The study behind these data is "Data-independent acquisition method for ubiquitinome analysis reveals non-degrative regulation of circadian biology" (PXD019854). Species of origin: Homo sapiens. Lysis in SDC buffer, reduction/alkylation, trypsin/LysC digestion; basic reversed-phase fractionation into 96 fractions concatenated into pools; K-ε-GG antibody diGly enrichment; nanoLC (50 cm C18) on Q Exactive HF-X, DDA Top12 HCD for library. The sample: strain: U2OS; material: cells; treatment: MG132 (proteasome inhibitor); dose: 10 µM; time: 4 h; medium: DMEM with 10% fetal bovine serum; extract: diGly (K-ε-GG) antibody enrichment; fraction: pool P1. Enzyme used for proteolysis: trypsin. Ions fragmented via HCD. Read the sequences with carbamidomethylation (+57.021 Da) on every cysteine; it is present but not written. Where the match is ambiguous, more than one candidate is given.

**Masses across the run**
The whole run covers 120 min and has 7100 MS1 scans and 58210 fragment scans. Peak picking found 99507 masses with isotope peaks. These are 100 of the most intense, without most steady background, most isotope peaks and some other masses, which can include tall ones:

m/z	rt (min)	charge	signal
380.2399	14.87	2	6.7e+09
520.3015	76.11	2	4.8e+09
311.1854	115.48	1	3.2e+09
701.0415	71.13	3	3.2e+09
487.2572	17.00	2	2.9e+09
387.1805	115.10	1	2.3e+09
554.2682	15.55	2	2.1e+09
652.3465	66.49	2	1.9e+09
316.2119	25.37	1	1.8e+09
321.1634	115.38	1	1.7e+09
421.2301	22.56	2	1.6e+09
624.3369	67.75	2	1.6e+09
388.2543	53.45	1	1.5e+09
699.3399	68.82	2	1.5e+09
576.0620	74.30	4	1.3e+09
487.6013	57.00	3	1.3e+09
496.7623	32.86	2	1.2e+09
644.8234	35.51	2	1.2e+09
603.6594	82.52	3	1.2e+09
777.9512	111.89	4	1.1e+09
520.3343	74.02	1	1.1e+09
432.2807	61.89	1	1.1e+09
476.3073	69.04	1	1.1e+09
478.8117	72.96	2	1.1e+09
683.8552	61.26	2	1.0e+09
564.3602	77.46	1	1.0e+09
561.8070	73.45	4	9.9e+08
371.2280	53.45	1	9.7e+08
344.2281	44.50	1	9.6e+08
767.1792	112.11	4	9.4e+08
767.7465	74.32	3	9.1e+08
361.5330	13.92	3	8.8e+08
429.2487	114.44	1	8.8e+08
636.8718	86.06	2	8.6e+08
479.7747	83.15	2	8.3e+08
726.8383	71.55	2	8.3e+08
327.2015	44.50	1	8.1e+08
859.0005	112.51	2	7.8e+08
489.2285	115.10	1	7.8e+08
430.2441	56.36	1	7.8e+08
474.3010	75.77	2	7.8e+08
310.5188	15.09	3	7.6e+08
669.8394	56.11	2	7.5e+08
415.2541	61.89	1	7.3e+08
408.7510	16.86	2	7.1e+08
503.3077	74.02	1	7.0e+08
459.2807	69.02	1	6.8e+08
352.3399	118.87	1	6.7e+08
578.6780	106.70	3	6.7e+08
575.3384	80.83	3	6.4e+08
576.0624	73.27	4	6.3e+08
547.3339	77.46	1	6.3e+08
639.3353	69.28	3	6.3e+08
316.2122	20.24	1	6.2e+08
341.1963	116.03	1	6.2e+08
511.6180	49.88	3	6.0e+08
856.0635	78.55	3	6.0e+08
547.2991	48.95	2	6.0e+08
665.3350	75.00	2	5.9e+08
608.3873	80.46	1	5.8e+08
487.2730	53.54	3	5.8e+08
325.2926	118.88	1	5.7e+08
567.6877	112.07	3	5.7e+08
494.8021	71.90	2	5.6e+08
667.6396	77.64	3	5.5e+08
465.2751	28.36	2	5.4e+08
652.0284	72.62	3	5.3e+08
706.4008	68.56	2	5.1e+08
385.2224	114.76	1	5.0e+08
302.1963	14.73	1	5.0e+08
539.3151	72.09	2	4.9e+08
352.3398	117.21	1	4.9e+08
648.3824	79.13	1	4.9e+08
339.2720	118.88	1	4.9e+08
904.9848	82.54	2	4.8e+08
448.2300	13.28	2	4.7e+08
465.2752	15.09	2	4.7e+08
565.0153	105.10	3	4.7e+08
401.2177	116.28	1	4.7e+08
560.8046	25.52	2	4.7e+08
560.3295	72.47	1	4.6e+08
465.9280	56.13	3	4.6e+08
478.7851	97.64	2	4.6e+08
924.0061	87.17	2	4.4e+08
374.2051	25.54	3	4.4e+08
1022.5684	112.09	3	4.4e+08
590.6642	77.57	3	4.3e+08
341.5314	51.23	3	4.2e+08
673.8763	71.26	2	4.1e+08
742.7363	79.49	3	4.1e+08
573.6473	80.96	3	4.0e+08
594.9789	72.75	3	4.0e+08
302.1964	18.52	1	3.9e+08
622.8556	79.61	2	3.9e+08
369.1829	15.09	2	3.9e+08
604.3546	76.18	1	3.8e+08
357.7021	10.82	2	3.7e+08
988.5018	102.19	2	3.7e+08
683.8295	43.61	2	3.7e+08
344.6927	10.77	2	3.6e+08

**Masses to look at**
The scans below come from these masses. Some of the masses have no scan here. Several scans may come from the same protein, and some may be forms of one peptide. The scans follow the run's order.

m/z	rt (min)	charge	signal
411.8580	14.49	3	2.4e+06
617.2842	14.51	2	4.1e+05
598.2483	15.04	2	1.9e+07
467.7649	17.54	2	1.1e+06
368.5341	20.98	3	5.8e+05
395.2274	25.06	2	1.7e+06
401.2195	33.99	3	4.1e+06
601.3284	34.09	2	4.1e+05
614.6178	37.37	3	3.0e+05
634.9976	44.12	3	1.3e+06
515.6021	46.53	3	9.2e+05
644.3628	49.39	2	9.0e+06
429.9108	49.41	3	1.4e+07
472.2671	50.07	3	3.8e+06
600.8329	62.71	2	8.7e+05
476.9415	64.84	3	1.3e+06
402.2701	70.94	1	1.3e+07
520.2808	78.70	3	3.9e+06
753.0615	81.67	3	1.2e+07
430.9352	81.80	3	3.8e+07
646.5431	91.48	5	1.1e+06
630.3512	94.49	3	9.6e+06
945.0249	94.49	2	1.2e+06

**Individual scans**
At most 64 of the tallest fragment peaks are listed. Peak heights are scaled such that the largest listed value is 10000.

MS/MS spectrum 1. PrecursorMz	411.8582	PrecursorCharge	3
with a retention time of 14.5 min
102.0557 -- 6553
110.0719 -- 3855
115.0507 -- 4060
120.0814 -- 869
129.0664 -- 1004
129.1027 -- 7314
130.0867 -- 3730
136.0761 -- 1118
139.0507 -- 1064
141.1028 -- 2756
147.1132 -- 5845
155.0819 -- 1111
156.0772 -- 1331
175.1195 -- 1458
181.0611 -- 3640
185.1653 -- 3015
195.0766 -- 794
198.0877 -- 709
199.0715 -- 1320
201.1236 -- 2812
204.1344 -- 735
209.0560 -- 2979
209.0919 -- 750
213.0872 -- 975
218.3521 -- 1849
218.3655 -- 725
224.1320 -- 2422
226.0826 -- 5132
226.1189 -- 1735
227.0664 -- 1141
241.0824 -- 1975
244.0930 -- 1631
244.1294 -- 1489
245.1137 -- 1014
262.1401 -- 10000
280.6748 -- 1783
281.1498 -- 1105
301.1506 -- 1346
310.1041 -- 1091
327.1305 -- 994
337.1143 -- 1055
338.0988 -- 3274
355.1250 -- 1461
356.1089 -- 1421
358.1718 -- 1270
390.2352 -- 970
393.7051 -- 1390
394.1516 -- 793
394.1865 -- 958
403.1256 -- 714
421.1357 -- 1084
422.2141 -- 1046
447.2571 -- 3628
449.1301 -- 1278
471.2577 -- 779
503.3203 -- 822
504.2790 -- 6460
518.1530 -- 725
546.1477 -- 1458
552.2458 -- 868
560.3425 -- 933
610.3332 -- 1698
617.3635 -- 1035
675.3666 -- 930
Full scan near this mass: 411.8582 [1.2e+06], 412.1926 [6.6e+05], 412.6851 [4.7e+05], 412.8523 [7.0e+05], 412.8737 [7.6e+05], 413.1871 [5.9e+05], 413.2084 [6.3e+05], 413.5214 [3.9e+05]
Call: ENEEDLK(gg)DK (confidence 0.95)
Source protein: Dynein axonemal assembly factor 5 (DNAAF5, Q86Y56)
Peak identities:
102.0557 a1
129.1027 y1-H2O
130.0867 y1-NH3
147.1132 y1
226.0826 b2-H2O
227.0664 b2-NH3
244.0930 b2
244.1294 y2-H2O
245.1137 y2-NH3
262.1401 y2
355.1250 b3-H2O
356.1089 b3-NH3
422.2141 y6-H2O^2+
471.2577 internal DLK(gg)
504.2790 y3
617.3635 y4

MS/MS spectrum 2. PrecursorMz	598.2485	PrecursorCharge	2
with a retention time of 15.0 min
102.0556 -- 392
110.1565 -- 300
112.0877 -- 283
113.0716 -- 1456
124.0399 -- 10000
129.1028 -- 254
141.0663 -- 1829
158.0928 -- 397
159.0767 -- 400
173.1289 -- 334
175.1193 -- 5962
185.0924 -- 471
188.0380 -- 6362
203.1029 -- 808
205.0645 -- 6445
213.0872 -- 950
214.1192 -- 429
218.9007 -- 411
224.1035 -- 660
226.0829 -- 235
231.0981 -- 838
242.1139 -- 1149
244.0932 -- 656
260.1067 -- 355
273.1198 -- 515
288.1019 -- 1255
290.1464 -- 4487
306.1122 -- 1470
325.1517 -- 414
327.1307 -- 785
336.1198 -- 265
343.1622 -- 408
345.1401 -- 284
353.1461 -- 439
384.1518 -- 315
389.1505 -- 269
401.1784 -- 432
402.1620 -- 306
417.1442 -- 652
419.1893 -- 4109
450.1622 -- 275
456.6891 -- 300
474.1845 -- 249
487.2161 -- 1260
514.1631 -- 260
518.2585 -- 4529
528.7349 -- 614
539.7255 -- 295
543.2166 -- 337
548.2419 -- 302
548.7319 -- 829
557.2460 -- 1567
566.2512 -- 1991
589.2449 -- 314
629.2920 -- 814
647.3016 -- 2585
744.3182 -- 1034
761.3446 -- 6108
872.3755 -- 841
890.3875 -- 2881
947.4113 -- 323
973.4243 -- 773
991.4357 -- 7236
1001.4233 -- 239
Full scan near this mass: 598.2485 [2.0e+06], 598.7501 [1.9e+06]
Call: GM(ox)TENEVEDR (confidence 0.99)
Source protein: Cullin-2 (CUL2, Q13617)
Peak identities:
102.0556 immonium E
112.0877 immonium R-NH3
141.0663 b2-CH4SO
158.0928 y1-NH3
175.1193 y1
203.1029 internal TE-CO
205.0645 b2
213.0872 internal TE-H2O
226.0829 internal EN-H2O
231.0981 internal TE
242.1139 b3-CH4SO
244.0932 internal EN
273.1198 y2-NH3
288.1019 b3-H2O
290.1464 y2
306.1122 b3
325.1517 internal NEV-H2O
327.1307 internal TEN-H2O
343.1622 internal NEV
345.1401 internal TEN
401.1784 y3-H2O
402.1620 y3-NH3
417.1442 b4-H2O
419.1893 y3
474.1845 internal TENE
487.2161 y8-H2O^2+
518.2585 y4
566.2512 precursor-CH4SO^2+
589.2449 precursor-H2O^2+
629.2920 y5-H2O
647.3016 y5
744.3182 y6-NH3
761.3446 y6
872.3755 y7-H2O
890.3875 y7
973.4243 y8-H2O
991.4357 y8

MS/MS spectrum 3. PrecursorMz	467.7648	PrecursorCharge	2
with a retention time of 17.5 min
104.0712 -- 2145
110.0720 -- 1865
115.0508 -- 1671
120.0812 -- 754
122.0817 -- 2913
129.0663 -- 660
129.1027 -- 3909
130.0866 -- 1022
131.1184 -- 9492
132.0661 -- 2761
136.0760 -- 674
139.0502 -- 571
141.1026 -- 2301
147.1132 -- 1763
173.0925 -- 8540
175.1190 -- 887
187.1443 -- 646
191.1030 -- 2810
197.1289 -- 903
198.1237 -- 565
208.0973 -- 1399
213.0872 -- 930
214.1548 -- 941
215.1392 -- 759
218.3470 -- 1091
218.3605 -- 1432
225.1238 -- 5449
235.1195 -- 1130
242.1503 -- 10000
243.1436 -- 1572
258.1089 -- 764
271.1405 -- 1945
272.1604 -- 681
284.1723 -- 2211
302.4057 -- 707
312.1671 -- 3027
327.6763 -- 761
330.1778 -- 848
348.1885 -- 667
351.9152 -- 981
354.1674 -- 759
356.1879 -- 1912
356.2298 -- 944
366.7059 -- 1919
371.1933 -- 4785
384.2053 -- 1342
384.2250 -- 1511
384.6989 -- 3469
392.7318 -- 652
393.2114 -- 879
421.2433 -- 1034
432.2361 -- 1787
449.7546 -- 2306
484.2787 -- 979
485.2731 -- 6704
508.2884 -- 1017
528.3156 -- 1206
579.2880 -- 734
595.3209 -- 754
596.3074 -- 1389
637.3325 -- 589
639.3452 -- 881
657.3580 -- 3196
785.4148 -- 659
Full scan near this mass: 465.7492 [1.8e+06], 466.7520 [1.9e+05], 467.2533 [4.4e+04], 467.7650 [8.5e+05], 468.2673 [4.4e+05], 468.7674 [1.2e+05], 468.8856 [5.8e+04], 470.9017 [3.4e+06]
Call: no peptide assigned

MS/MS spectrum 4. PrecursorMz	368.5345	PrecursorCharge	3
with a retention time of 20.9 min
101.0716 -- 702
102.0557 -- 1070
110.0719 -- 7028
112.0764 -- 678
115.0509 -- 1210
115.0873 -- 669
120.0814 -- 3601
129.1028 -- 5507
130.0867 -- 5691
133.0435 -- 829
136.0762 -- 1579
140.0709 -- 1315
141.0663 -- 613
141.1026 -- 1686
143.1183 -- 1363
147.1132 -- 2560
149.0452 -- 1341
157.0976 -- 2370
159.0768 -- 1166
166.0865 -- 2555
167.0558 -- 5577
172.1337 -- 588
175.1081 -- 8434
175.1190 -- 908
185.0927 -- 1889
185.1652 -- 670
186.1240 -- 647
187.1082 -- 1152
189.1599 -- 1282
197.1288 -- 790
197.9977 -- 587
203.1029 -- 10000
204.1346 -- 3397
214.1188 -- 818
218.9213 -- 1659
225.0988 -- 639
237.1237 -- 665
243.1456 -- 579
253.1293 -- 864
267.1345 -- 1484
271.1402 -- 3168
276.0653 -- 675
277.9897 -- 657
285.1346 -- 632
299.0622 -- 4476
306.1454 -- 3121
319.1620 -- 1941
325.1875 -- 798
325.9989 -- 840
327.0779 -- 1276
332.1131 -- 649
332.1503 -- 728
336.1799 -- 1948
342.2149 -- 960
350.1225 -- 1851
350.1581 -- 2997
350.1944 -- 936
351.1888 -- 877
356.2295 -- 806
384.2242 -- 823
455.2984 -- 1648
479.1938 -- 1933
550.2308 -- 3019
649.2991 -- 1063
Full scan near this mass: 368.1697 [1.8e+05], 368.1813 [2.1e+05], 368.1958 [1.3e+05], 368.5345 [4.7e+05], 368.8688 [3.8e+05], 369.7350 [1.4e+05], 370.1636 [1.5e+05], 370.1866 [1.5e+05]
Call: VK(gg)IVACDGK (confidence 0.99)
Source protein: Transcription initiation factor IIA subunit 2 (GTF2A2, P52657)
Peak identities:
129.1028 y1-H2O
130.0867 y1-NH3
133.0435 immonium C(cam)
147.1132 y1
186.1240 y2-H2O
187.1082 y2-NH3
204.1346 y2
319.1620 y3
325.1875 b2-NH3
342.2149 b2
455.2984 b3
479.1938 y4
550.2308 y5
649.2991 y6

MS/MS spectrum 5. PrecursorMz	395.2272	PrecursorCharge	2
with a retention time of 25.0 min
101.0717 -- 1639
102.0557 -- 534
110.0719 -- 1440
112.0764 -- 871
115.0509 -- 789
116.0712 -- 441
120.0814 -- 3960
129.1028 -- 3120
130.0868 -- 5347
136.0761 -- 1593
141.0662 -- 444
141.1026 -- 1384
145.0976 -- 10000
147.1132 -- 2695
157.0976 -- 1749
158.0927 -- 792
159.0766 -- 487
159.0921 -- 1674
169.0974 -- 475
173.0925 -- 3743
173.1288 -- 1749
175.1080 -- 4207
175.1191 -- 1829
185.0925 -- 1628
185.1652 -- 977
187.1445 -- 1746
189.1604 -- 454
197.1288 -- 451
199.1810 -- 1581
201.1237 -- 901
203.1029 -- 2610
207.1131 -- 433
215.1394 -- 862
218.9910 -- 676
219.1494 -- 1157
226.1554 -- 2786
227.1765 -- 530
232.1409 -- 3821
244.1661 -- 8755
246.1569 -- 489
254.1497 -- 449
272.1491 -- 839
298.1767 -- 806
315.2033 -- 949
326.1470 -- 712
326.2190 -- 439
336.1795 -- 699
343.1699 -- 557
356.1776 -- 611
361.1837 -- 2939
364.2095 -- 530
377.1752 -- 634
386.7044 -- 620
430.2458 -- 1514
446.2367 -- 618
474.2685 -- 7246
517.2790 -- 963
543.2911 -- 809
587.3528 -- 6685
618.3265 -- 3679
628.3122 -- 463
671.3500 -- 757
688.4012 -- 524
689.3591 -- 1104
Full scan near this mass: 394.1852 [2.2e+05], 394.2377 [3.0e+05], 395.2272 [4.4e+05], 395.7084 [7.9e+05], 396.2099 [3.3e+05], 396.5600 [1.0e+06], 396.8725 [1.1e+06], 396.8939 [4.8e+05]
Call: TTIIEGR (confidence 0.98)
Source protein: Large ribosomal subunit protein mL66 (MRPS18A, Q9NVS2)
Peak identities:
102.0557 immonium E
158.0927 y1-NH3
175.1080 a2
175.1191 y1
185.0925 b2-H2O
203.1029 b2
232.1409 y2
298.1767 b3-H2O
343.1699 y3-H2O
361.1837 y3
474.2685 y4
587.3528 y5
688.4012 y6

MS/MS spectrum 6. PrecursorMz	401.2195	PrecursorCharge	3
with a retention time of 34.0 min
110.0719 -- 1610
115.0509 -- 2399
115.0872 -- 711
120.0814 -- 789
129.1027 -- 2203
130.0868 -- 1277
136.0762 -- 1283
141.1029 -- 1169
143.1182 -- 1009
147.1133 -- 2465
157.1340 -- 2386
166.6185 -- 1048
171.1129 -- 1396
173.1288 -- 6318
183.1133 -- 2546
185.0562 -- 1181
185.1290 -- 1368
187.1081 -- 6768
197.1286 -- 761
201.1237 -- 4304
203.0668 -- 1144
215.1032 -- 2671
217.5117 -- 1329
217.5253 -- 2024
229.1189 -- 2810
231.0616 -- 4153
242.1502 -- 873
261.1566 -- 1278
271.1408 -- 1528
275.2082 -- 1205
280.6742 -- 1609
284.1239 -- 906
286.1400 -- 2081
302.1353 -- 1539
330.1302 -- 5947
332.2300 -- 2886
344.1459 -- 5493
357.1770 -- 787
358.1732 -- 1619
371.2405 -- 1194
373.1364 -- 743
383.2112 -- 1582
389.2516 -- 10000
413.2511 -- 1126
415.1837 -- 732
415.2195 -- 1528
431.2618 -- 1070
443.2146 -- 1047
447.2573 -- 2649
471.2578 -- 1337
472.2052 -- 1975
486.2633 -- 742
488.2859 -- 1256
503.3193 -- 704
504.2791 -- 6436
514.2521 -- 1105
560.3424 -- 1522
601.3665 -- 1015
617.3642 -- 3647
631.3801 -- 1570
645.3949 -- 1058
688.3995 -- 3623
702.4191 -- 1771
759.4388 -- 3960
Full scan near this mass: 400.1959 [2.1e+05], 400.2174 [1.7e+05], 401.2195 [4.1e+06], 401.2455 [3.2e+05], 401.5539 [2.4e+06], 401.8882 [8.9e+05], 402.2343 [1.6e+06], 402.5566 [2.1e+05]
Call: IDDVAALDK(gg)K (confidence 0.99)
Source protein: Glycogen phosphorylase, liver form (PYGL, P06737)
Peak identities:
129.1027 y1-H2O
130.0868 y1-NH3
147.1133 y1
201.1237 a2
229.1189 b2
242.1502 internal VAA
286.1400 internal DVA
330.1302 internal DDV
344.1459 b3
357.1770 internal DVAA
371.2405 y2-H2O
389.2516 y2
415.2195 a4
443.2146 b4
471.2578 internal LDK(gg)
486.2633 y3-H2O
504.2791 y3
514.2521 b5
617.3642 y4
688.3995 y5
759.4388 y6

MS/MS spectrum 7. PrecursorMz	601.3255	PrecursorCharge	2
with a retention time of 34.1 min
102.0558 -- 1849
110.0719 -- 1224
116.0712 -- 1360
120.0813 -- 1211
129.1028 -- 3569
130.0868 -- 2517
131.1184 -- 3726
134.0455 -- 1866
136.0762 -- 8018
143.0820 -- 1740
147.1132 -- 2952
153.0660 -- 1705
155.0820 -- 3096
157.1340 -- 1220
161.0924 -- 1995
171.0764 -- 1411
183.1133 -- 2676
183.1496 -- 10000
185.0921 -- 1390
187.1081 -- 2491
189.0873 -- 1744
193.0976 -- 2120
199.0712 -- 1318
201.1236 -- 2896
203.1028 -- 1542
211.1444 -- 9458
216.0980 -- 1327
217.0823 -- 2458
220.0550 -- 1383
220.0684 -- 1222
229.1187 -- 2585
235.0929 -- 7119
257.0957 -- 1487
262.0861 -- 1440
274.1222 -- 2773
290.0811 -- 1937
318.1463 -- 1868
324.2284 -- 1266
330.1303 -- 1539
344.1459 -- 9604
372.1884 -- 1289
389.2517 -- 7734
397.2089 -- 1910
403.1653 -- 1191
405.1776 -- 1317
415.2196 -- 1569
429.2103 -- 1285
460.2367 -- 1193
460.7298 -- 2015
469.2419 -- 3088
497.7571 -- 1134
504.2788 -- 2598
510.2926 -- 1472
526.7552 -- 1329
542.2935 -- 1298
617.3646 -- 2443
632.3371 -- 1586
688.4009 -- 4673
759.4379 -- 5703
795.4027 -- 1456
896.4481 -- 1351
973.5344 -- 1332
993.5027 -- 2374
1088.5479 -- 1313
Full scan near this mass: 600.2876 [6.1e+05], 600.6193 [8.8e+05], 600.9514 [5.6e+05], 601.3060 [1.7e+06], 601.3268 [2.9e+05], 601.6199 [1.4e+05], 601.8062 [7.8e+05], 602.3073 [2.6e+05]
Same neutral mass as scan 6, in a different charge state and at about the same time. The peaks in common include that scan's b2, b3, y1, y2, y3, y4, y5 and y6.
Call: IDDVAALDK(gg)K (confidence 0.99)
Source protein: Glycogen phosphorylase, liver form (PYGL, P06737)
Peak identities:
129.1028 y1-H2O
130.0868 y1-NH3
147.1132 y1
201.1236 a2
229.1187 b2
330.1303 internal DDV
344.1459 b3
389.2517 y2
504.2788 y3
542.2935 internal ALDK(gg)
617.3646 y4
688.4009 y5
759.4379 y6
973.5344 y8

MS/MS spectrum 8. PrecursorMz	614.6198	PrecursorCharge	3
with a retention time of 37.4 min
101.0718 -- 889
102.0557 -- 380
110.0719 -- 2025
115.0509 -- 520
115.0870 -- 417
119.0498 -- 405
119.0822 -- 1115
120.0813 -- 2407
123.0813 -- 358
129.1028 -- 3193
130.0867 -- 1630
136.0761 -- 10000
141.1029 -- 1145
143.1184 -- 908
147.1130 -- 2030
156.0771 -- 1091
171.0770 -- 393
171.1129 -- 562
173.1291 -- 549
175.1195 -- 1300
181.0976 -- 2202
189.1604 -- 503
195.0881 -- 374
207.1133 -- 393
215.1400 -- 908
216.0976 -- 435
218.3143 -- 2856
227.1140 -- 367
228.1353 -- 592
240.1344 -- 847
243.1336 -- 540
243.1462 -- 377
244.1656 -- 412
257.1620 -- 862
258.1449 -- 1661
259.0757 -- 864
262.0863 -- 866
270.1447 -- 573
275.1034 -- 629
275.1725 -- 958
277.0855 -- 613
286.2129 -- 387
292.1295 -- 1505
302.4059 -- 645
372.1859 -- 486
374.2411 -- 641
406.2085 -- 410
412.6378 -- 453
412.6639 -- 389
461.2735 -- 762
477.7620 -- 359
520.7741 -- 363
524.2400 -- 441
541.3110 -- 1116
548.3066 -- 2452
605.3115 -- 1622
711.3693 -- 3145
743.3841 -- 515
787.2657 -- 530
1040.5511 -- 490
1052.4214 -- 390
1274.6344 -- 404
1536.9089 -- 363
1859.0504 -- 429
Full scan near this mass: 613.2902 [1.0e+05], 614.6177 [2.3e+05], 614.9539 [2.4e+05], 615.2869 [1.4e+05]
Call: YQM(ox)ESFSK(gg)YSSVQK (confidence 0.99)
Source protein: Sodium channel and clathrin linker 1 (SCLT1, Q96NL6)
Peak identities:
101.0718 immonium Q
102.0557 immonium E
120.0813 immonium F
129.1028 y1-H2O
130.0867 y1-NH3
136.0761 immonium Y
147.1130 y1
228.1353 internal VQ
257.1620 y2-H2O
258.1449 y2-NH3
259.0757 internal M(ox)E-H2O
275.1034 b2-NH3
275.1725 y2
277.0855 internal M(ox)E
292.1295 b2
374.2411 y3
406.2085 internal K(gg)Y
461.2735 y4
520.7741 y8^2+
548.3066 y5
711.3693 y6
1274.6344 y10

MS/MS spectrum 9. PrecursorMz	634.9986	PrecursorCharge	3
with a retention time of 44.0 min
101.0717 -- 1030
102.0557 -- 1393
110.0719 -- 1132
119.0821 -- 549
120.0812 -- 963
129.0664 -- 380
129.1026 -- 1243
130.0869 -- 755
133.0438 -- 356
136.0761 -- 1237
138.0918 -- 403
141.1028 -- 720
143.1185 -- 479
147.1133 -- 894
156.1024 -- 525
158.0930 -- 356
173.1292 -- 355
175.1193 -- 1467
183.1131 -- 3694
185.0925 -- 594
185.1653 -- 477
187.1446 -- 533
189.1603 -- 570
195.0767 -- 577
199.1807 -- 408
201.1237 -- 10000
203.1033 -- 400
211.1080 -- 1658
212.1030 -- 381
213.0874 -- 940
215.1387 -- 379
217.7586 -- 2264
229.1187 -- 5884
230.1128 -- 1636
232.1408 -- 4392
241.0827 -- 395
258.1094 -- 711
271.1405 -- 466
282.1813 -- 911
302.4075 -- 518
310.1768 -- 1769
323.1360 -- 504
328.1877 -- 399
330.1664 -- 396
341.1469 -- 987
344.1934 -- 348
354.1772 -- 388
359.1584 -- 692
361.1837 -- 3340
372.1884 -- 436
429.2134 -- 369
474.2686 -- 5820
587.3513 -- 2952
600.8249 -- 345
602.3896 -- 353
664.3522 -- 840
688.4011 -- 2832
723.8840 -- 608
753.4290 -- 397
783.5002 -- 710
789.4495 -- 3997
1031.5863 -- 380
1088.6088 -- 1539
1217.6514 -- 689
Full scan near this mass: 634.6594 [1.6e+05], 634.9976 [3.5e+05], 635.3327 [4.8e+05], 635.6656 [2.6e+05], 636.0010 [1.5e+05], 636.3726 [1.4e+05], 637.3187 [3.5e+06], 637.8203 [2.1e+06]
Relative to scan 5, this peptide measures about 1113.53 Da heavier. Recurring here: scan 5's y1, y2, y3, y4, y5 and y6.
Call: EVVETQEGK(gg)TTIIEGR (confidence 0.99)
Source protein: Large ribosomal subunit protein mL66 (MRPS18A, Q9NVS2)
Peak identities:
101.0717 immonium Q
102.0557 a1
158.0930 y1-NH3
175.1193 y1
185.0925 internal TT-H2O
187.1446 internal TI-CO
201.1237 a2
203.1033 internal TT
211.1080 b2-H2O
212.1030 internal TQ-H2O
215.1387 internal TI
229.1187 b2
230.1128 internal TQ
232.1408 y2
258.1094 internal QE
310.1768 b3-H2O
328.1877 b3
330.1664 internal VET
341.1469 internal ETQ-H2O
344.1934 internal K(gg)T
359.1584 internal ETQ
361.1837 y3
429.2134 internal EGK(gg)
474.2686 y4
587.3513 y5
664.3522 y11-H2O^2+
688.4011 y6
723.8840 y12^2+
789.4495 y7
1031.5863 y8
1088.6088 y9
1217.6514 y10

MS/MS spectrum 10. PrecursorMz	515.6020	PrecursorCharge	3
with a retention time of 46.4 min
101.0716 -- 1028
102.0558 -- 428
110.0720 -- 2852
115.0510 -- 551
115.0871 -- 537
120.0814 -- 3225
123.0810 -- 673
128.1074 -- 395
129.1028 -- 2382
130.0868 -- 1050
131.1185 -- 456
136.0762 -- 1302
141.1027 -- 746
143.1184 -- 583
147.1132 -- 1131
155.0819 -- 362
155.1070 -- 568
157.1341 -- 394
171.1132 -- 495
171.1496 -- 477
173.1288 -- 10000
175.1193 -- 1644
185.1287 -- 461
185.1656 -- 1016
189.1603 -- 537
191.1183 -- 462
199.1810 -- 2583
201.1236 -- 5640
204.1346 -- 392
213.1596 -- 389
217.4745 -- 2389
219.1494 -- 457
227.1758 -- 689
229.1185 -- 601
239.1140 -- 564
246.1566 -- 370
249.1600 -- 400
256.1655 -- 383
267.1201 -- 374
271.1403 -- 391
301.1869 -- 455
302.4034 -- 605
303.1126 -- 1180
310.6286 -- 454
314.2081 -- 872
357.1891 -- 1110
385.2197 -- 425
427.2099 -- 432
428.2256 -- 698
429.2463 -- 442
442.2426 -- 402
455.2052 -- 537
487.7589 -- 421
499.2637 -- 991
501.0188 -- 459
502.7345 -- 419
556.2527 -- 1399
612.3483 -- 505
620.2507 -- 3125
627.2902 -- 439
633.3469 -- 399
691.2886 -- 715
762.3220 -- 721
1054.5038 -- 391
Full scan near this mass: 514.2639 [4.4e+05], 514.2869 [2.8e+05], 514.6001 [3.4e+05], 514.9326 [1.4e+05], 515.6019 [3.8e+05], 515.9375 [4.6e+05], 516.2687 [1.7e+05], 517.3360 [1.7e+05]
Call: TVIIGGK(gg)AAPGYHM(ox) (confidence 0.85); else TVIIGGK(gg)AAPGYH(ox)M (confidence 0.10)
These differ only in where the modification sits.
Source protein: Glycogen phosphorylase, liver form (PYGL, P06737)
Peak identities, taking the likeliest candidate:
102.0558 y1-CH4SO
110.0720 immonium H
115.0510 internal GG
136.0762 immonium Y
143.1184 internal IG-CO
155.0819 internal PG
171.1132 internal IG
173.1288 a2
185.1656 internal VI-CO
199.1810 internal II-CO
201.1236 b2
213.1596 internal VI
227.1758 internal II
239.1140 y2-CH4SO
303.1126 y2
310.6286 y5^2+
314.2081 b3
357.1891 internal GGK(gg)
385.2197 internal K(gg)AA
428.2256 internal GGK(gg)A
442.2426 internal GK(gg)AA
455.2052 internal PGYH
502.7345 y8^2+
556.2527 y5-CH4SO
620.2507 y5
627.2902 y6-CH4SO
691.2886 y6
762.3220 y7
1054.5038 y10-CH4SO

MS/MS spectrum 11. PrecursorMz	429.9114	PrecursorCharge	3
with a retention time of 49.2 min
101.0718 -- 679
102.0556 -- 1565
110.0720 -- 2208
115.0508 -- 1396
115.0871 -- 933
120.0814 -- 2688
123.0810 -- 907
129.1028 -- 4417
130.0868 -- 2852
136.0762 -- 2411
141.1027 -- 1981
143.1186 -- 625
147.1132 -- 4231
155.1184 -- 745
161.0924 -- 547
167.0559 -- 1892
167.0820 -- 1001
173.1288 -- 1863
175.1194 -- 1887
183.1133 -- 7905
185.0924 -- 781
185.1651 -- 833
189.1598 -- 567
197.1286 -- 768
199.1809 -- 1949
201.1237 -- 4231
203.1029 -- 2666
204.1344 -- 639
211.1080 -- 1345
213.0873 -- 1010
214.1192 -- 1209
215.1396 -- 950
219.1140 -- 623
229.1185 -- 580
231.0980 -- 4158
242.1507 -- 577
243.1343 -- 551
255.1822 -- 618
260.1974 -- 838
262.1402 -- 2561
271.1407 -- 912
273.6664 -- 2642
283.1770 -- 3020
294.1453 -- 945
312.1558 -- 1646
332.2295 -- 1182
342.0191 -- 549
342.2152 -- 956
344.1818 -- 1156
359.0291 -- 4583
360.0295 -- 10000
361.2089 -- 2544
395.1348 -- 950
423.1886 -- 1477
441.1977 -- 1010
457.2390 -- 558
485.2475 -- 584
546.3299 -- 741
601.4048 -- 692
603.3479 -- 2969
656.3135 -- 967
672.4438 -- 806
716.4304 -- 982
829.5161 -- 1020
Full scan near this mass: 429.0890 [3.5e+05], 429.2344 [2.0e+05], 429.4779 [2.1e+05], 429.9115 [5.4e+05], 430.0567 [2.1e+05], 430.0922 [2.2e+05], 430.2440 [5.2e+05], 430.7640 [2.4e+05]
Call: EVTELIK(gg)VDK (confidence 0.99)
Source protein: Transcription initiation factor IIA subunit 2 (GTF2A2, P52657)
Peak identities:
102.0556 a1
129.1028 y1-H2O
130.0868 y1-NH3
147.1132 y1
201.1237 a2
211.1080 b2-H2O
229.1185 b2
262.1402 y2
312.1558 b3-H2O
344.1818 y3-NH3
361.2089 y3
441.1977 b4-H2O
457.2390 internal K(gg)VD
603.3479 y4
716.4304 y5
829.5161 y6

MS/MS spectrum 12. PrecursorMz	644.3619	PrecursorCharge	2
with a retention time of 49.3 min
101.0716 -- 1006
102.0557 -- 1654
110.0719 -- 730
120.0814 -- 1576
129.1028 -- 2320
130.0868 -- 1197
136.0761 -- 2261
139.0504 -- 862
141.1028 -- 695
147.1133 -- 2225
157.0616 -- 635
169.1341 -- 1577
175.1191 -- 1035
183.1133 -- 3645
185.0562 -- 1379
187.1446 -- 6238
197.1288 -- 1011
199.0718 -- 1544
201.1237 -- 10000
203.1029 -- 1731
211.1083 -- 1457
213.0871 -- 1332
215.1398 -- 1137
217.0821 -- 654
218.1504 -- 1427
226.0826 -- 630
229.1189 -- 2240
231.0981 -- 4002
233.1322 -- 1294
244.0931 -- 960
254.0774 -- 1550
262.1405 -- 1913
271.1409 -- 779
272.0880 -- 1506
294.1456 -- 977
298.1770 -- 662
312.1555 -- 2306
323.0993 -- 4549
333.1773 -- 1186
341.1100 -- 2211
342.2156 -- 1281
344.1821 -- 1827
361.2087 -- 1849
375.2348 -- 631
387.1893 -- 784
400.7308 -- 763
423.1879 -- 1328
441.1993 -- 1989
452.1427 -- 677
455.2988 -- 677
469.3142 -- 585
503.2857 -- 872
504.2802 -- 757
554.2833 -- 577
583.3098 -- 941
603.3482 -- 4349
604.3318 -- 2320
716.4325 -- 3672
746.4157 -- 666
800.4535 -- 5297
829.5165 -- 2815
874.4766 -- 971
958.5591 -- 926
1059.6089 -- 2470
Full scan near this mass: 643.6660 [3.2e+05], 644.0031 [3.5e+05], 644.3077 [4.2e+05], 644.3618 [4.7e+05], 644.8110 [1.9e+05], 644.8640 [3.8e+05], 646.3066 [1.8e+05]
Same neutral mass as scan 11, at another charge and at about the same time. The peaks in common include scan 11's b2, y1, y2, y3, y4, y5 and y6.
Call: EVTELIK(gg)VDK (confidence 0.99)
Source protein: Transcription initiation factor IIA subunit 2 (GTF2A2, P52657)
Peak identities:
102.0557 a1
129.1028 y1-H2O
130.0868 y1-NH3
147.1133 y1
201.1237 a2
211.1083 b2-H2O
229.1189 b2
262.1405 y2
312.1555 b3-H2O
344.1821 y3-NH3
361.2087 y3
441.1993 b4-H2O
455.2988 internal IK(gg)V
469.3142 internal LIK(gg)
554.2833 b5-H2O
603.3482 y4
716.4325 y5
829.5165 y6
958.5591 y7
1059.6089 y8

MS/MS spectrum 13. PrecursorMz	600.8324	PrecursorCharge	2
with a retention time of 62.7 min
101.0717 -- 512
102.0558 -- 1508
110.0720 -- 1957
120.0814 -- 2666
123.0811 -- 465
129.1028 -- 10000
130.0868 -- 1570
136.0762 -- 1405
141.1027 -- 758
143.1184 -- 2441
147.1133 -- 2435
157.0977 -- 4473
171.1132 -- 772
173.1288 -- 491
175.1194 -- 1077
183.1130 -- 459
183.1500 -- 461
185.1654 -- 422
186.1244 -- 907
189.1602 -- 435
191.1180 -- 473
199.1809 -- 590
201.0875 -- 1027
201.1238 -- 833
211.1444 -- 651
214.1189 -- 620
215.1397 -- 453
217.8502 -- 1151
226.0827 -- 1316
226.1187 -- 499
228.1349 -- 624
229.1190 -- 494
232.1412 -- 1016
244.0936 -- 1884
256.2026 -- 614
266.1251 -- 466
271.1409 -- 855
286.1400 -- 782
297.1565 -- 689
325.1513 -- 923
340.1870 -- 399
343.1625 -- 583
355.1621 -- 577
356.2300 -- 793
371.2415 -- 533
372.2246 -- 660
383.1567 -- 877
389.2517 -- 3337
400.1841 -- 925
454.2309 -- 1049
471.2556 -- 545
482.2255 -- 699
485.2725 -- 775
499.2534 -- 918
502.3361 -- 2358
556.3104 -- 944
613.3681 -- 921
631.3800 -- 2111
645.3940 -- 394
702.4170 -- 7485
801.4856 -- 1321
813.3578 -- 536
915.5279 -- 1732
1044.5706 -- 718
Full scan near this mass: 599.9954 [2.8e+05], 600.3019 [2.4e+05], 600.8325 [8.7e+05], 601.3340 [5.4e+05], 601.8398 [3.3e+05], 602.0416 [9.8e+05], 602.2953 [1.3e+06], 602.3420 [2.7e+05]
Call: GVENVAELK(gg)K (confidence 0.99)
Source protein: Glycogen phosphorylase, liver form (PYGL, P06737)
Peak identities:
102.0558 immonium E
129.1028 a2
130.0868 y1-NH3
143.1184 internal VA-CO
147.1133 y1
157.0977 b2
171.1132 internal VA
186.1244 internal NV-CO
201.0875 internal AE
201.1238 internal VE-CO
214.1189 internal NV
226.0827 internal EN-H2O
229.1190 internal VE
244.0936 internal EN
286.1400 b3
325.1513 internal VEN-H2O
343.1625 internal VEN
356.2300 internal LK(gg)
371.2415 y2-H2O
372.2246 y2-NH3
383.1567 b4-NH3
389.2517 y2
400.1841 b4
471.2556 a5
482.2255 b5-NH3
485.2725 internal ELK(gg)
499.2534 b5
502.3361 y3
556.3104 internal AELK(gg)
613.3681 y4-H2O
631.3800 y4
702.4170 y5
801.4856 y6
915.5279 y7
1044.5706 y8

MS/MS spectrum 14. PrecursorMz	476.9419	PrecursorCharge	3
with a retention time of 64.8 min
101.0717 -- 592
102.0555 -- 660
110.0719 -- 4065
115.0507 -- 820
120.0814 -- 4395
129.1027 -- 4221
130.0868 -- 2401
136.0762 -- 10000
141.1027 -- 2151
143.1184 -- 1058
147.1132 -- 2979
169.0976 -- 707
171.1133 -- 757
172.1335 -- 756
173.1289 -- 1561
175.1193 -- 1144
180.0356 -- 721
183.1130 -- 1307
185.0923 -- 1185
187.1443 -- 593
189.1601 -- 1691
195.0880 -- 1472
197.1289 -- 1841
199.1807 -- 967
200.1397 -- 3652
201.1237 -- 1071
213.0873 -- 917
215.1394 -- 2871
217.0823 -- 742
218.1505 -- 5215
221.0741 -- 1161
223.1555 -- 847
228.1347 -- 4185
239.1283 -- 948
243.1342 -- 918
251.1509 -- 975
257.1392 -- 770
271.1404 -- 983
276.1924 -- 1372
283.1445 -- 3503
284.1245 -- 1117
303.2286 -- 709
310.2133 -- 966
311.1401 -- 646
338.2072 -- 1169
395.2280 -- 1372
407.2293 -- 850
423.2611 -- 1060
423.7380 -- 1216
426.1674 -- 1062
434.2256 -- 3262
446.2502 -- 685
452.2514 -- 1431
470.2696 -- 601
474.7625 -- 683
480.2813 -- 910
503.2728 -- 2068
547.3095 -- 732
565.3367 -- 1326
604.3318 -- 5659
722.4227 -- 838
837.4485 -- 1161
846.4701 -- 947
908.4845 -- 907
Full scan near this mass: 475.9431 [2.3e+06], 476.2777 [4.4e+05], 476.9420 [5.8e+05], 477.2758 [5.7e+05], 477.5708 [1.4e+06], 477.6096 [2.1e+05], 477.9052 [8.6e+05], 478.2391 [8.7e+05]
Call: ELINIK(gg)GISEAK (confidence 0.99)
Source protein: DNA repair protein RAD51 homolog 1 (RAD51, Q06609)
Peak identities:
102.0555 a1
129.1027 y1-H2O
130.0868 y1-NH3
147.1132 y1
200.1397 y2-H2O
201.1237 y2-NH3
215.1394 a2
218.1505 y2
243.1342 b2
338.2072 b3-H2O
423.7380 y7^2+
434.2256 y4
452.2514 b4-H2O
470.2696 internal NIK(gg)
480.2813 y8^2+
547.3095 y5
565.3367 b5-H2O
604.3318 y6
846.4701 y7

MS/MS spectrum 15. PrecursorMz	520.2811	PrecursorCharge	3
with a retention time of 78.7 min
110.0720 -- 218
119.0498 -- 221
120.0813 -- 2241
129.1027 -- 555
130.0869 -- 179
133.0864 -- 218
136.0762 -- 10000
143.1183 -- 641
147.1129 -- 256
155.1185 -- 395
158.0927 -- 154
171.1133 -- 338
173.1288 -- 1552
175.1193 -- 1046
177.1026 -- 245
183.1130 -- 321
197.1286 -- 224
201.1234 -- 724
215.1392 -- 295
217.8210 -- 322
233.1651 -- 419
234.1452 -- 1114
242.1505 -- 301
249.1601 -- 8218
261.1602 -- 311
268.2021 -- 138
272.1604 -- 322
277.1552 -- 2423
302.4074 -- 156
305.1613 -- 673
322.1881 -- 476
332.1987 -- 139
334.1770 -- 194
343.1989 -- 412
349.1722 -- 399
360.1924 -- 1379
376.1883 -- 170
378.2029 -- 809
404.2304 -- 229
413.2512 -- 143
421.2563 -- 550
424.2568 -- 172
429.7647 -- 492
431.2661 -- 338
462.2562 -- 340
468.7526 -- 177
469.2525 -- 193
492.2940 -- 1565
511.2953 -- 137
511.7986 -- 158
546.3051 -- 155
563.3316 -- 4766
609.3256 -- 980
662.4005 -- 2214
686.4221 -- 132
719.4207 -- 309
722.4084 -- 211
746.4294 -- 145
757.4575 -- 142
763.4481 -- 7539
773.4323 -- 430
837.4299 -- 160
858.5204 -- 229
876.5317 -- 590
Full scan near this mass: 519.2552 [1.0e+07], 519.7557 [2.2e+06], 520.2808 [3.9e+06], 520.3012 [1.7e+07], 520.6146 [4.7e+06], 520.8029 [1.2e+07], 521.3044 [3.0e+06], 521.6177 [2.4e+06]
Call: GLK(gg)YNFLFLDSK (confidence 0.99)
Source protein: DNA dC->dU-editing enzyme APOBEC-3F (APOBEC3F, Q8IUX4)
Peak identities:
120.0813 immonium F
129.1027 y1-H2O
130.0869 y1-NH3
136.0762 immonium Y
143.1183 a2
147.1129 y1
171.1133 b2
234.1452 y2
349.1722 y3
376.1883 internal FLD
413.2512 b3
462.2562 y4
609.3256 y5
722.4084 y6
837.4299 b6
Probable co-eluting peptide: YLTVAAVFR [z=2] - y1 175.1193, b2 277.1552, y2 322.1881, b3 378.2029, y3 421.2563, y4 492.2940, y5 563.3316, y6 662.4005, y7 763.4481, y8 876.5317

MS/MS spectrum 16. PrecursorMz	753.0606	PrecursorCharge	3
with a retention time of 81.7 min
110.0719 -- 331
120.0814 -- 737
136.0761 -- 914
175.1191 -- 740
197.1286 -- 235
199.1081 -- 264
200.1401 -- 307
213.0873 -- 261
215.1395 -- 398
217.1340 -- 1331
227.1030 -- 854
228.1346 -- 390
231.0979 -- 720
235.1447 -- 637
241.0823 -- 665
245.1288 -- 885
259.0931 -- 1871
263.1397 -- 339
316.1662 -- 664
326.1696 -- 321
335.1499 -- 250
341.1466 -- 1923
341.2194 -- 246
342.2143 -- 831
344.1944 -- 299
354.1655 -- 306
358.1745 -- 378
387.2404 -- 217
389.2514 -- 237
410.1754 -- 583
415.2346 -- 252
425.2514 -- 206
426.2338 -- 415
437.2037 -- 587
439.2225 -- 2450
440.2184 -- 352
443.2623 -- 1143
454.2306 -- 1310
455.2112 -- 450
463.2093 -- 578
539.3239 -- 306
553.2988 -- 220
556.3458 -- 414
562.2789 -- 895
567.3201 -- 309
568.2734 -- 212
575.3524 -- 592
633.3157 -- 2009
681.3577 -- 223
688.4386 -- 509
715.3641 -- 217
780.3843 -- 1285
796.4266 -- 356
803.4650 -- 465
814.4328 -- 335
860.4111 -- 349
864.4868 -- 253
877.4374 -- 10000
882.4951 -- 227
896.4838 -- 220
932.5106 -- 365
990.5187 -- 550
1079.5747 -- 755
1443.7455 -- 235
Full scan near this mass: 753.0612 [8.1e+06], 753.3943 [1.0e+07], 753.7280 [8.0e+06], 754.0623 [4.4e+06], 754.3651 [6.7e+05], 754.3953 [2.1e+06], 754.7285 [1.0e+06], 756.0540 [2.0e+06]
Call: EEITK(gg)VPENLLPFAVQCR (confidence 0.99)
Source protein: Ubiquitin conjugation factor E4 A (UBE4A, Q14139)
Peak identities:
120.0814 immonium F
175.1191 y1
197.1286 internal VP
199.1081 internal PE-CO
200.1401 internal NL-CO
215.1395 internal IT
217.1340 internal PF-CO
227.1030 internal PE
228.1346 internal NL
231.0979 a2
241.0823 b2-H2O
245.1288 internal PF
259.0931 b2
316.1662 internal PFA
326.1696 internal VPE
335.1499 y2
341.1466 internal PEN
341.2194 internal NLL
342.2143 internal K(gg)V
344.1944 internal TK(gg)
354.1655 b3-H2O
415.2346 internal PFAV
425.2514 internal TK(gg)V-H2O
439.2225 y7^2+
440.2184 internal VPEN
443.2623 internal TK(gg)V
454.2306 internal PENL
455.2112 b4-H2O
463.2093 y3
556.3458 internal ITK(gg)V
562.2789 y4
633.3157 y5
715.3641 b5
780.3843 y6
796.4266 b6-H2O
814.4328 b6
860.4111 y7-NH3
877.4374 y7
990.5187 y8
1443.7455 y12

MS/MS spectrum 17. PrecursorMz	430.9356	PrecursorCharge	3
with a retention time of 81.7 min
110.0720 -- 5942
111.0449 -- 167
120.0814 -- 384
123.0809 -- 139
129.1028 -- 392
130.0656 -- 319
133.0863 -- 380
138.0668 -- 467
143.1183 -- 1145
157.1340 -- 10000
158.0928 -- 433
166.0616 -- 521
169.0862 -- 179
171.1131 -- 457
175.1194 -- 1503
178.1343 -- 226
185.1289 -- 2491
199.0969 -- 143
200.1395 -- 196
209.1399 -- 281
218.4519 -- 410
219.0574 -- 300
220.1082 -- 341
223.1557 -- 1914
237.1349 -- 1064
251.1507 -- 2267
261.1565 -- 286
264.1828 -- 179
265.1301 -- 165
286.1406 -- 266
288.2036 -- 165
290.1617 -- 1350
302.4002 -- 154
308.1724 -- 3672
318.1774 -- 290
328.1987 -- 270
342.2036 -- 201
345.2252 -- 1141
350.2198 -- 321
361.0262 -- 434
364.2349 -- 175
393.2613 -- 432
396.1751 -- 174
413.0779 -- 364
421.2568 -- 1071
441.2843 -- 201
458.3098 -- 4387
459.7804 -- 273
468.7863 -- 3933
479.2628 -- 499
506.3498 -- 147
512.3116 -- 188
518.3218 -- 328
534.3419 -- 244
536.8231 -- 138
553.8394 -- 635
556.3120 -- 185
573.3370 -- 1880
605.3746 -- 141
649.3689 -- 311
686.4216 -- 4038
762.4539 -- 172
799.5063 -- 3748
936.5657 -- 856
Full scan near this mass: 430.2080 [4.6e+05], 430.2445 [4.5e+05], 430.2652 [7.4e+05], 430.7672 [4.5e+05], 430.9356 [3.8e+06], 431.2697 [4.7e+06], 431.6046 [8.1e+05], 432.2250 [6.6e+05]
Call: ALAVHLLDLGLR (confidence 0.99)
Source protein: Dynein axonemal assembly factor 5 (DNAAF5, Q86Y56)
Peak identities:
110.0720 immonium H
143.1183 internal AV-CO
157.1340 a2
158.0928 y1-NH3
171.1131 internal AV
175.1194 y1
185.1289 b2
209.1399 internal VH-CO
223.1557 internal HL-CO
237.1349 internal VH
251.1507 internal HL
286.1406 internal DLG
288.2036 y2
308.1724 internal AVH
328.1987 y3-NH3
342.2036 internal LLD
345.2252 y3
350.2198 internal VHL
364.2349 internal HLL
421.2568 internal LAVH
441.2843 y4-NH3
458.3098 y4
459.7804 y8-H2O^2+
468.7863 y8^2+
479.2628 internal HLLD
518.3218 y9^2+
553.8394 y10^2+
556.3120 y5-NH3
573.3370 y5
605.3746 b6
686.4216 y6
799.5063 y7
936.5657 y8

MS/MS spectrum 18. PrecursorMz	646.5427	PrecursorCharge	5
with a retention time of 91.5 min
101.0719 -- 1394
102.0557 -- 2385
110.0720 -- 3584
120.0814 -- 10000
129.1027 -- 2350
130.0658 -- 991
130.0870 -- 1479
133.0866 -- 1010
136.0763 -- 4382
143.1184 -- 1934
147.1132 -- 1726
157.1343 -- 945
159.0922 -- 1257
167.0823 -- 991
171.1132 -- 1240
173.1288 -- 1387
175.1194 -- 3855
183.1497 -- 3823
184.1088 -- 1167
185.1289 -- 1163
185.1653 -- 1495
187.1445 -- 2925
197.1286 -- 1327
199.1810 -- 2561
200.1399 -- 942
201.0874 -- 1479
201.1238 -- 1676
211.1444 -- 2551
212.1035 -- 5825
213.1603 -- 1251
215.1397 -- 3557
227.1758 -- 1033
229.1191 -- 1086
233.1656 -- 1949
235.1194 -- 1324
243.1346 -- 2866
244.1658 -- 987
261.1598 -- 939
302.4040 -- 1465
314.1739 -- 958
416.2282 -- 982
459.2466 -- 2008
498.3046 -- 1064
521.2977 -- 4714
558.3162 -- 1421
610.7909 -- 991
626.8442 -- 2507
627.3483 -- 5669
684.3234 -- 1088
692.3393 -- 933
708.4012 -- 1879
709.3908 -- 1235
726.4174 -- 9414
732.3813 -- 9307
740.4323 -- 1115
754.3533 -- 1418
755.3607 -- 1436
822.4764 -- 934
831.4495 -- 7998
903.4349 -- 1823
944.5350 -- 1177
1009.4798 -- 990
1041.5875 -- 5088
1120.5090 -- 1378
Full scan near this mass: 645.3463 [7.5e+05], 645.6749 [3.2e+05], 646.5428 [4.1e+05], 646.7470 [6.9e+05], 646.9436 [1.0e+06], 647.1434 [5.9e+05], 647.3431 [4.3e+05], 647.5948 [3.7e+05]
Call: AK(gg)LAEVLEAVM(ox)PHLDQTPNPLVSSVFHR (confidence 0.90)
Source protein: Ubiquitin conjugation factor E4 A (UBE4A, Q14139)
Peak identities:
101.0719 immonium Q
102.0557 immonium E
110.0720 immonium H
120.0814 immonium F
143.1184 internal AV-CO
157.1343 internal LA-CO
171.1132 internal AV
175.1194 y1
183.1497 internal PL-CO
184.1088 internal PN-CO
185.1289 internal LA
185.1653 internal VL-CO
201.0874 internal AE
201.1238 internal EV-CO
211.1444 internal PL
212.1035 internal PN
213.1603 internal VL
215.1397 internal LE-CO
229.1191 internal EV
235.1194 internal PH
243.1346 internal LE
314.1739 b5^2+
416.2282 y7^2+
459.2466 y3
498.3046 b4
521.2977 y9^2+
558.3162 y4
626.8442 y11^2+
627.3483 b5
692.3393 internal PHLDQT
708.4012 b6-H2O
709.3908 b6-NH3
726.4174 b6
732.3813 y6
822.4764 b7-NH3
831.4495 y7
944.5350 y8
1041.5875 y9

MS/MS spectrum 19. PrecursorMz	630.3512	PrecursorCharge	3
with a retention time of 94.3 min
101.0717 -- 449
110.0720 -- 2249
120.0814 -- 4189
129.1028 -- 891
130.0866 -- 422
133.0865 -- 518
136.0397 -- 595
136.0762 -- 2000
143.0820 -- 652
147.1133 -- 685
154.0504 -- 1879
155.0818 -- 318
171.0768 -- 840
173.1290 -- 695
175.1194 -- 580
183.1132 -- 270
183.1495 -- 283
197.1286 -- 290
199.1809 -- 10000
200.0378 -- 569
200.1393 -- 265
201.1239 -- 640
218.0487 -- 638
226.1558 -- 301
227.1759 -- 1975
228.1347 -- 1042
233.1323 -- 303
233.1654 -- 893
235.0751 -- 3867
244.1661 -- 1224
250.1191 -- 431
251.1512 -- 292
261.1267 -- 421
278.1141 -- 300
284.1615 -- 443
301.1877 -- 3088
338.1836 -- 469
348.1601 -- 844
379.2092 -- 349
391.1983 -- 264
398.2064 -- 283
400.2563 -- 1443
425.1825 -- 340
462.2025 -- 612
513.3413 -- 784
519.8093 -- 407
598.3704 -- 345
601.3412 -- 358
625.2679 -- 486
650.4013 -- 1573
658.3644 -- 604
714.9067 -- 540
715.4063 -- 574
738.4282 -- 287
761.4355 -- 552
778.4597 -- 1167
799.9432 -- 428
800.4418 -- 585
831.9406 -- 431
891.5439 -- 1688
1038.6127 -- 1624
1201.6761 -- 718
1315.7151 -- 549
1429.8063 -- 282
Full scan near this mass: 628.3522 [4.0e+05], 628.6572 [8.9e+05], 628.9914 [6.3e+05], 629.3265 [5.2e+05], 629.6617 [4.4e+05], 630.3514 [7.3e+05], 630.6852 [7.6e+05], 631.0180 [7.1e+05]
Call: IISM(ox)LNYFLQHLVGPK (confidence 0.99)
Source protein: Ubiquitin conjugation factor E4 A (UBE4A, Q14139)
Peak identities:
101.0717 immonium Q
110.0720 immonium H
120.0814 immonium F
129.1028 y1-H2O
130.0866 y1-NH3
136.0762 immonium Y
147.1133 y1
155.0818 internal GP
173.1290 internal IS-CO
183.1132 internal IS-H2O
199.1809 a2
200.1393 internal LN-CO
201.1239 internal IS
226.1558 y2-H2O
227.1759 b2
228.1347 internal LN
233.1323 internal M(ox)L-CO
235.0751 internal SM(ox)
244.1661 y2
250.1191 internal NY-CO
251.1512 internal HL
261.1267 internal M(ox)L
278.1141 internal NY
284.1615 y3-NH3
301.1877 y3
348.1601 internal ISM(ox)
379.2092 internal LQH
391.1983 internal LNY
400.2563 y4
425.1825 internal NYF
462.2025 internal SM(ox)LN
513.3413 y5
519.8093 y9^2+
601.3412 y10^2+
650.4013 y6
658.3644 y11^2+
714.9067 y12^2+
715.4063 y12^2+ isotope
761.4355 y7-NH3
778.4597 y7
799.9432 y14-CH4SO^2+
800.4418 y14-CH4SO^2+ isotope
831.9406 y14^2+
891.5439 y8
1038.6127 y9
1201.6761 y10
1315.7151 y11

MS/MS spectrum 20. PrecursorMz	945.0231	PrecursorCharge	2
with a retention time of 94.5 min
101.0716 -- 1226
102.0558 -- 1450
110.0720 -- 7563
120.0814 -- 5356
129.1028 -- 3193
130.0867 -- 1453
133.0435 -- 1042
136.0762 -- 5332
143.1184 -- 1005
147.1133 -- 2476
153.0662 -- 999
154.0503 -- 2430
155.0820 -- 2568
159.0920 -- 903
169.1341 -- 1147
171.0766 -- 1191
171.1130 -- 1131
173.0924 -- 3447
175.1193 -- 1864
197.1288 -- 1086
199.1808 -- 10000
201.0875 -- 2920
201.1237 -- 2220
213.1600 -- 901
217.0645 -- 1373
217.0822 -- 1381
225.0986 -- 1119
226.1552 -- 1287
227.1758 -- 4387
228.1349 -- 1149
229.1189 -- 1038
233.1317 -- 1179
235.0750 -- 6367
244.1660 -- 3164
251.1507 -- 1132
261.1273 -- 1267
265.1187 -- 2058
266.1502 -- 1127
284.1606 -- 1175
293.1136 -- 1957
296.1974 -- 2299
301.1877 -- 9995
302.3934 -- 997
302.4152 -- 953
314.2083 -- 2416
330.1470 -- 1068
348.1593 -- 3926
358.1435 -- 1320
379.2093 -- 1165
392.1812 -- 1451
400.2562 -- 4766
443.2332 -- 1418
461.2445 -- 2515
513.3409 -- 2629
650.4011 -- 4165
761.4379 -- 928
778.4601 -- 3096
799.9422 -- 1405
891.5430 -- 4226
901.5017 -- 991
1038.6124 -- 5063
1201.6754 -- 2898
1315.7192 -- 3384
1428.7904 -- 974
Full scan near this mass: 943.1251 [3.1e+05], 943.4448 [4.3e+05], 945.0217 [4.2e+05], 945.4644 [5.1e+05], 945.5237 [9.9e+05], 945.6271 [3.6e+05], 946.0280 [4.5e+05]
The same neutral mass as scan 19, at another charge and at about the same time. The peaks in common include scan 19's y4, y5, y6, y7, y8, y9, y10 and y11.
Call: IISM(ox)LNYFLQHLVGPK (confidence 0.99)
Source protein: Ubiquitin conjugation factor E4 A (UBE4A, Q14139)
Peak identities:
101.0716 immonium Q
110.0720 immonium H
120.0814 immonium F
129.1028 y1-H2O
130.0867 y1-NH3
136.0762 immonium Y
147.1133 y1
155.0820 internal GP
199.1808 a2
201.1237 internal IS
213.1600 internal LV
217.0645 internal SM(ox)-H2O
226.1552 y2-H2O
227.1758 b2
228.1349 internal LN
233.1317 internal M(ox)L-CO
235.0750 internal SM(ox)
244.1660 y2
251.1507 internal HL
261.1273 internal M(ox)L
284.1606 y3-NH3
296.1974 b3-H2O
301.1877 y3
314.2083 b3
330.1470 internal ISM(ox)-H2O
348.1593 internal ISM(ox)
379.2093 internal LQH
400.2562 y4
443.2332 b4-H2O
461.2445 b4
513.3409 y5
650.4011 y6
761.4379 y7-NH3
778.4601 y7
891.5430 y8
1038.6124 y9
1201.6754 y10
1315.7192 y11

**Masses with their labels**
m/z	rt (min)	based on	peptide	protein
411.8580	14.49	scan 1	ENEEDLK(gg)DK	DNAAF5
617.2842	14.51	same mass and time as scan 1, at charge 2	ENEEDLK(gg)DK	DNAAF5
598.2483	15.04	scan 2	GM(ox)TENEVEDR	CUL2
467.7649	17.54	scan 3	no label	-
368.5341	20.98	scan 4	VK(gg)IVACDGK	GTF2A2
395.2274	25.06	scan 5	TTIIEGR	MRPS18A
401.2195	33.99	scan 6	IDDVAALDK(gg)K	PYGL
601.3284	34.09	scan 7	IDDVAALDK(gg)K	PYGL
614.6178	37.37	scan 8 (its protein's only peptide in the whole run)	YQM(ox)ESFSK(gg)YSSVQK	SCLT1 (rests on one peptide)
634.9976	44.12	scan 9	EVVETQEGK(gg)TTIIEGR	MRPS18A
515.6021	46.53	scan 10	TVIIGGK(gg)AAPGYHM(ox) (site uncertain)	PYGL
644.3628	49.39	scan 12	EVTELIK(gg)VDK	GTF2A2
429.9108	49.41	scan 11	EVTELIK(gg)VDK	GTF2A2
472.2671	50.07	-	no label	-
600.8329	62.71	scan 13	GVENVAELK(gg)K	PYGL
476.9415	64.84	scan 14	ELINIK(gg)GISEAK	RAD51
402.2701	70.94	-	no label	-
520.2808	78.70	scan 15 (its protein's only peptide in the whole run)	GLK(gg)YNFLFLDSK	APOBEC3F (rests on one peptide)
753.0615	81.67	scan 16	EEITK(gg)VPENLLPFAVQCR	UBE4A
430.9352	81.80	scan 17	ALAVHLLDLGLR	DNAAF5
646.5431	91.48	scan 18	AK(gg)LAEVLEAVM(ox)PHLDQTPNPLVSSVFHR	UBE4A
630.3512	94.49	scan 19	IISM(ox)LNYFLQHLVGPK	UBE4A
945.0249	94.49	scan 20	IISM(ox)LNYFLQHLVGPK	UBE4A

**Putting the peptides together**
- Scans 1 and 17: 2 peptides of Dynein axonemal assembly factor 5 (DNAAF5, Q86Y56). These scans cover residues 94-105 and 319-327 of its 855 residues.
- Scans 4, 11 and 12: 2 peptides of Transcription initiation factor IIA subunit 2 (GTF2A2, P52657). These scans cover residues 83-101 of its 109 residues.
- Scans 5 and 9: 2 peptides of Large ribosomal subunit protein mL66 (MRPS18A, Q9NVS2). These scans cover residues 37-52 of its 196 residues.
- Scans 6, 7, 10 and 13: 3 peptides of Glycogen phosphorylase, liver form (PYGL, P06737). These scans cover residues 21-30, 603-616 and 716-725 of its 847 residues.
- Scans 16, 18, 19 and 20: 3 peptides of Ubiquitin conjugation factor E4 A (UBE4A, Q14139). These scans cover residues 186-203, 678-705 and 877-892 of its 1066 residues.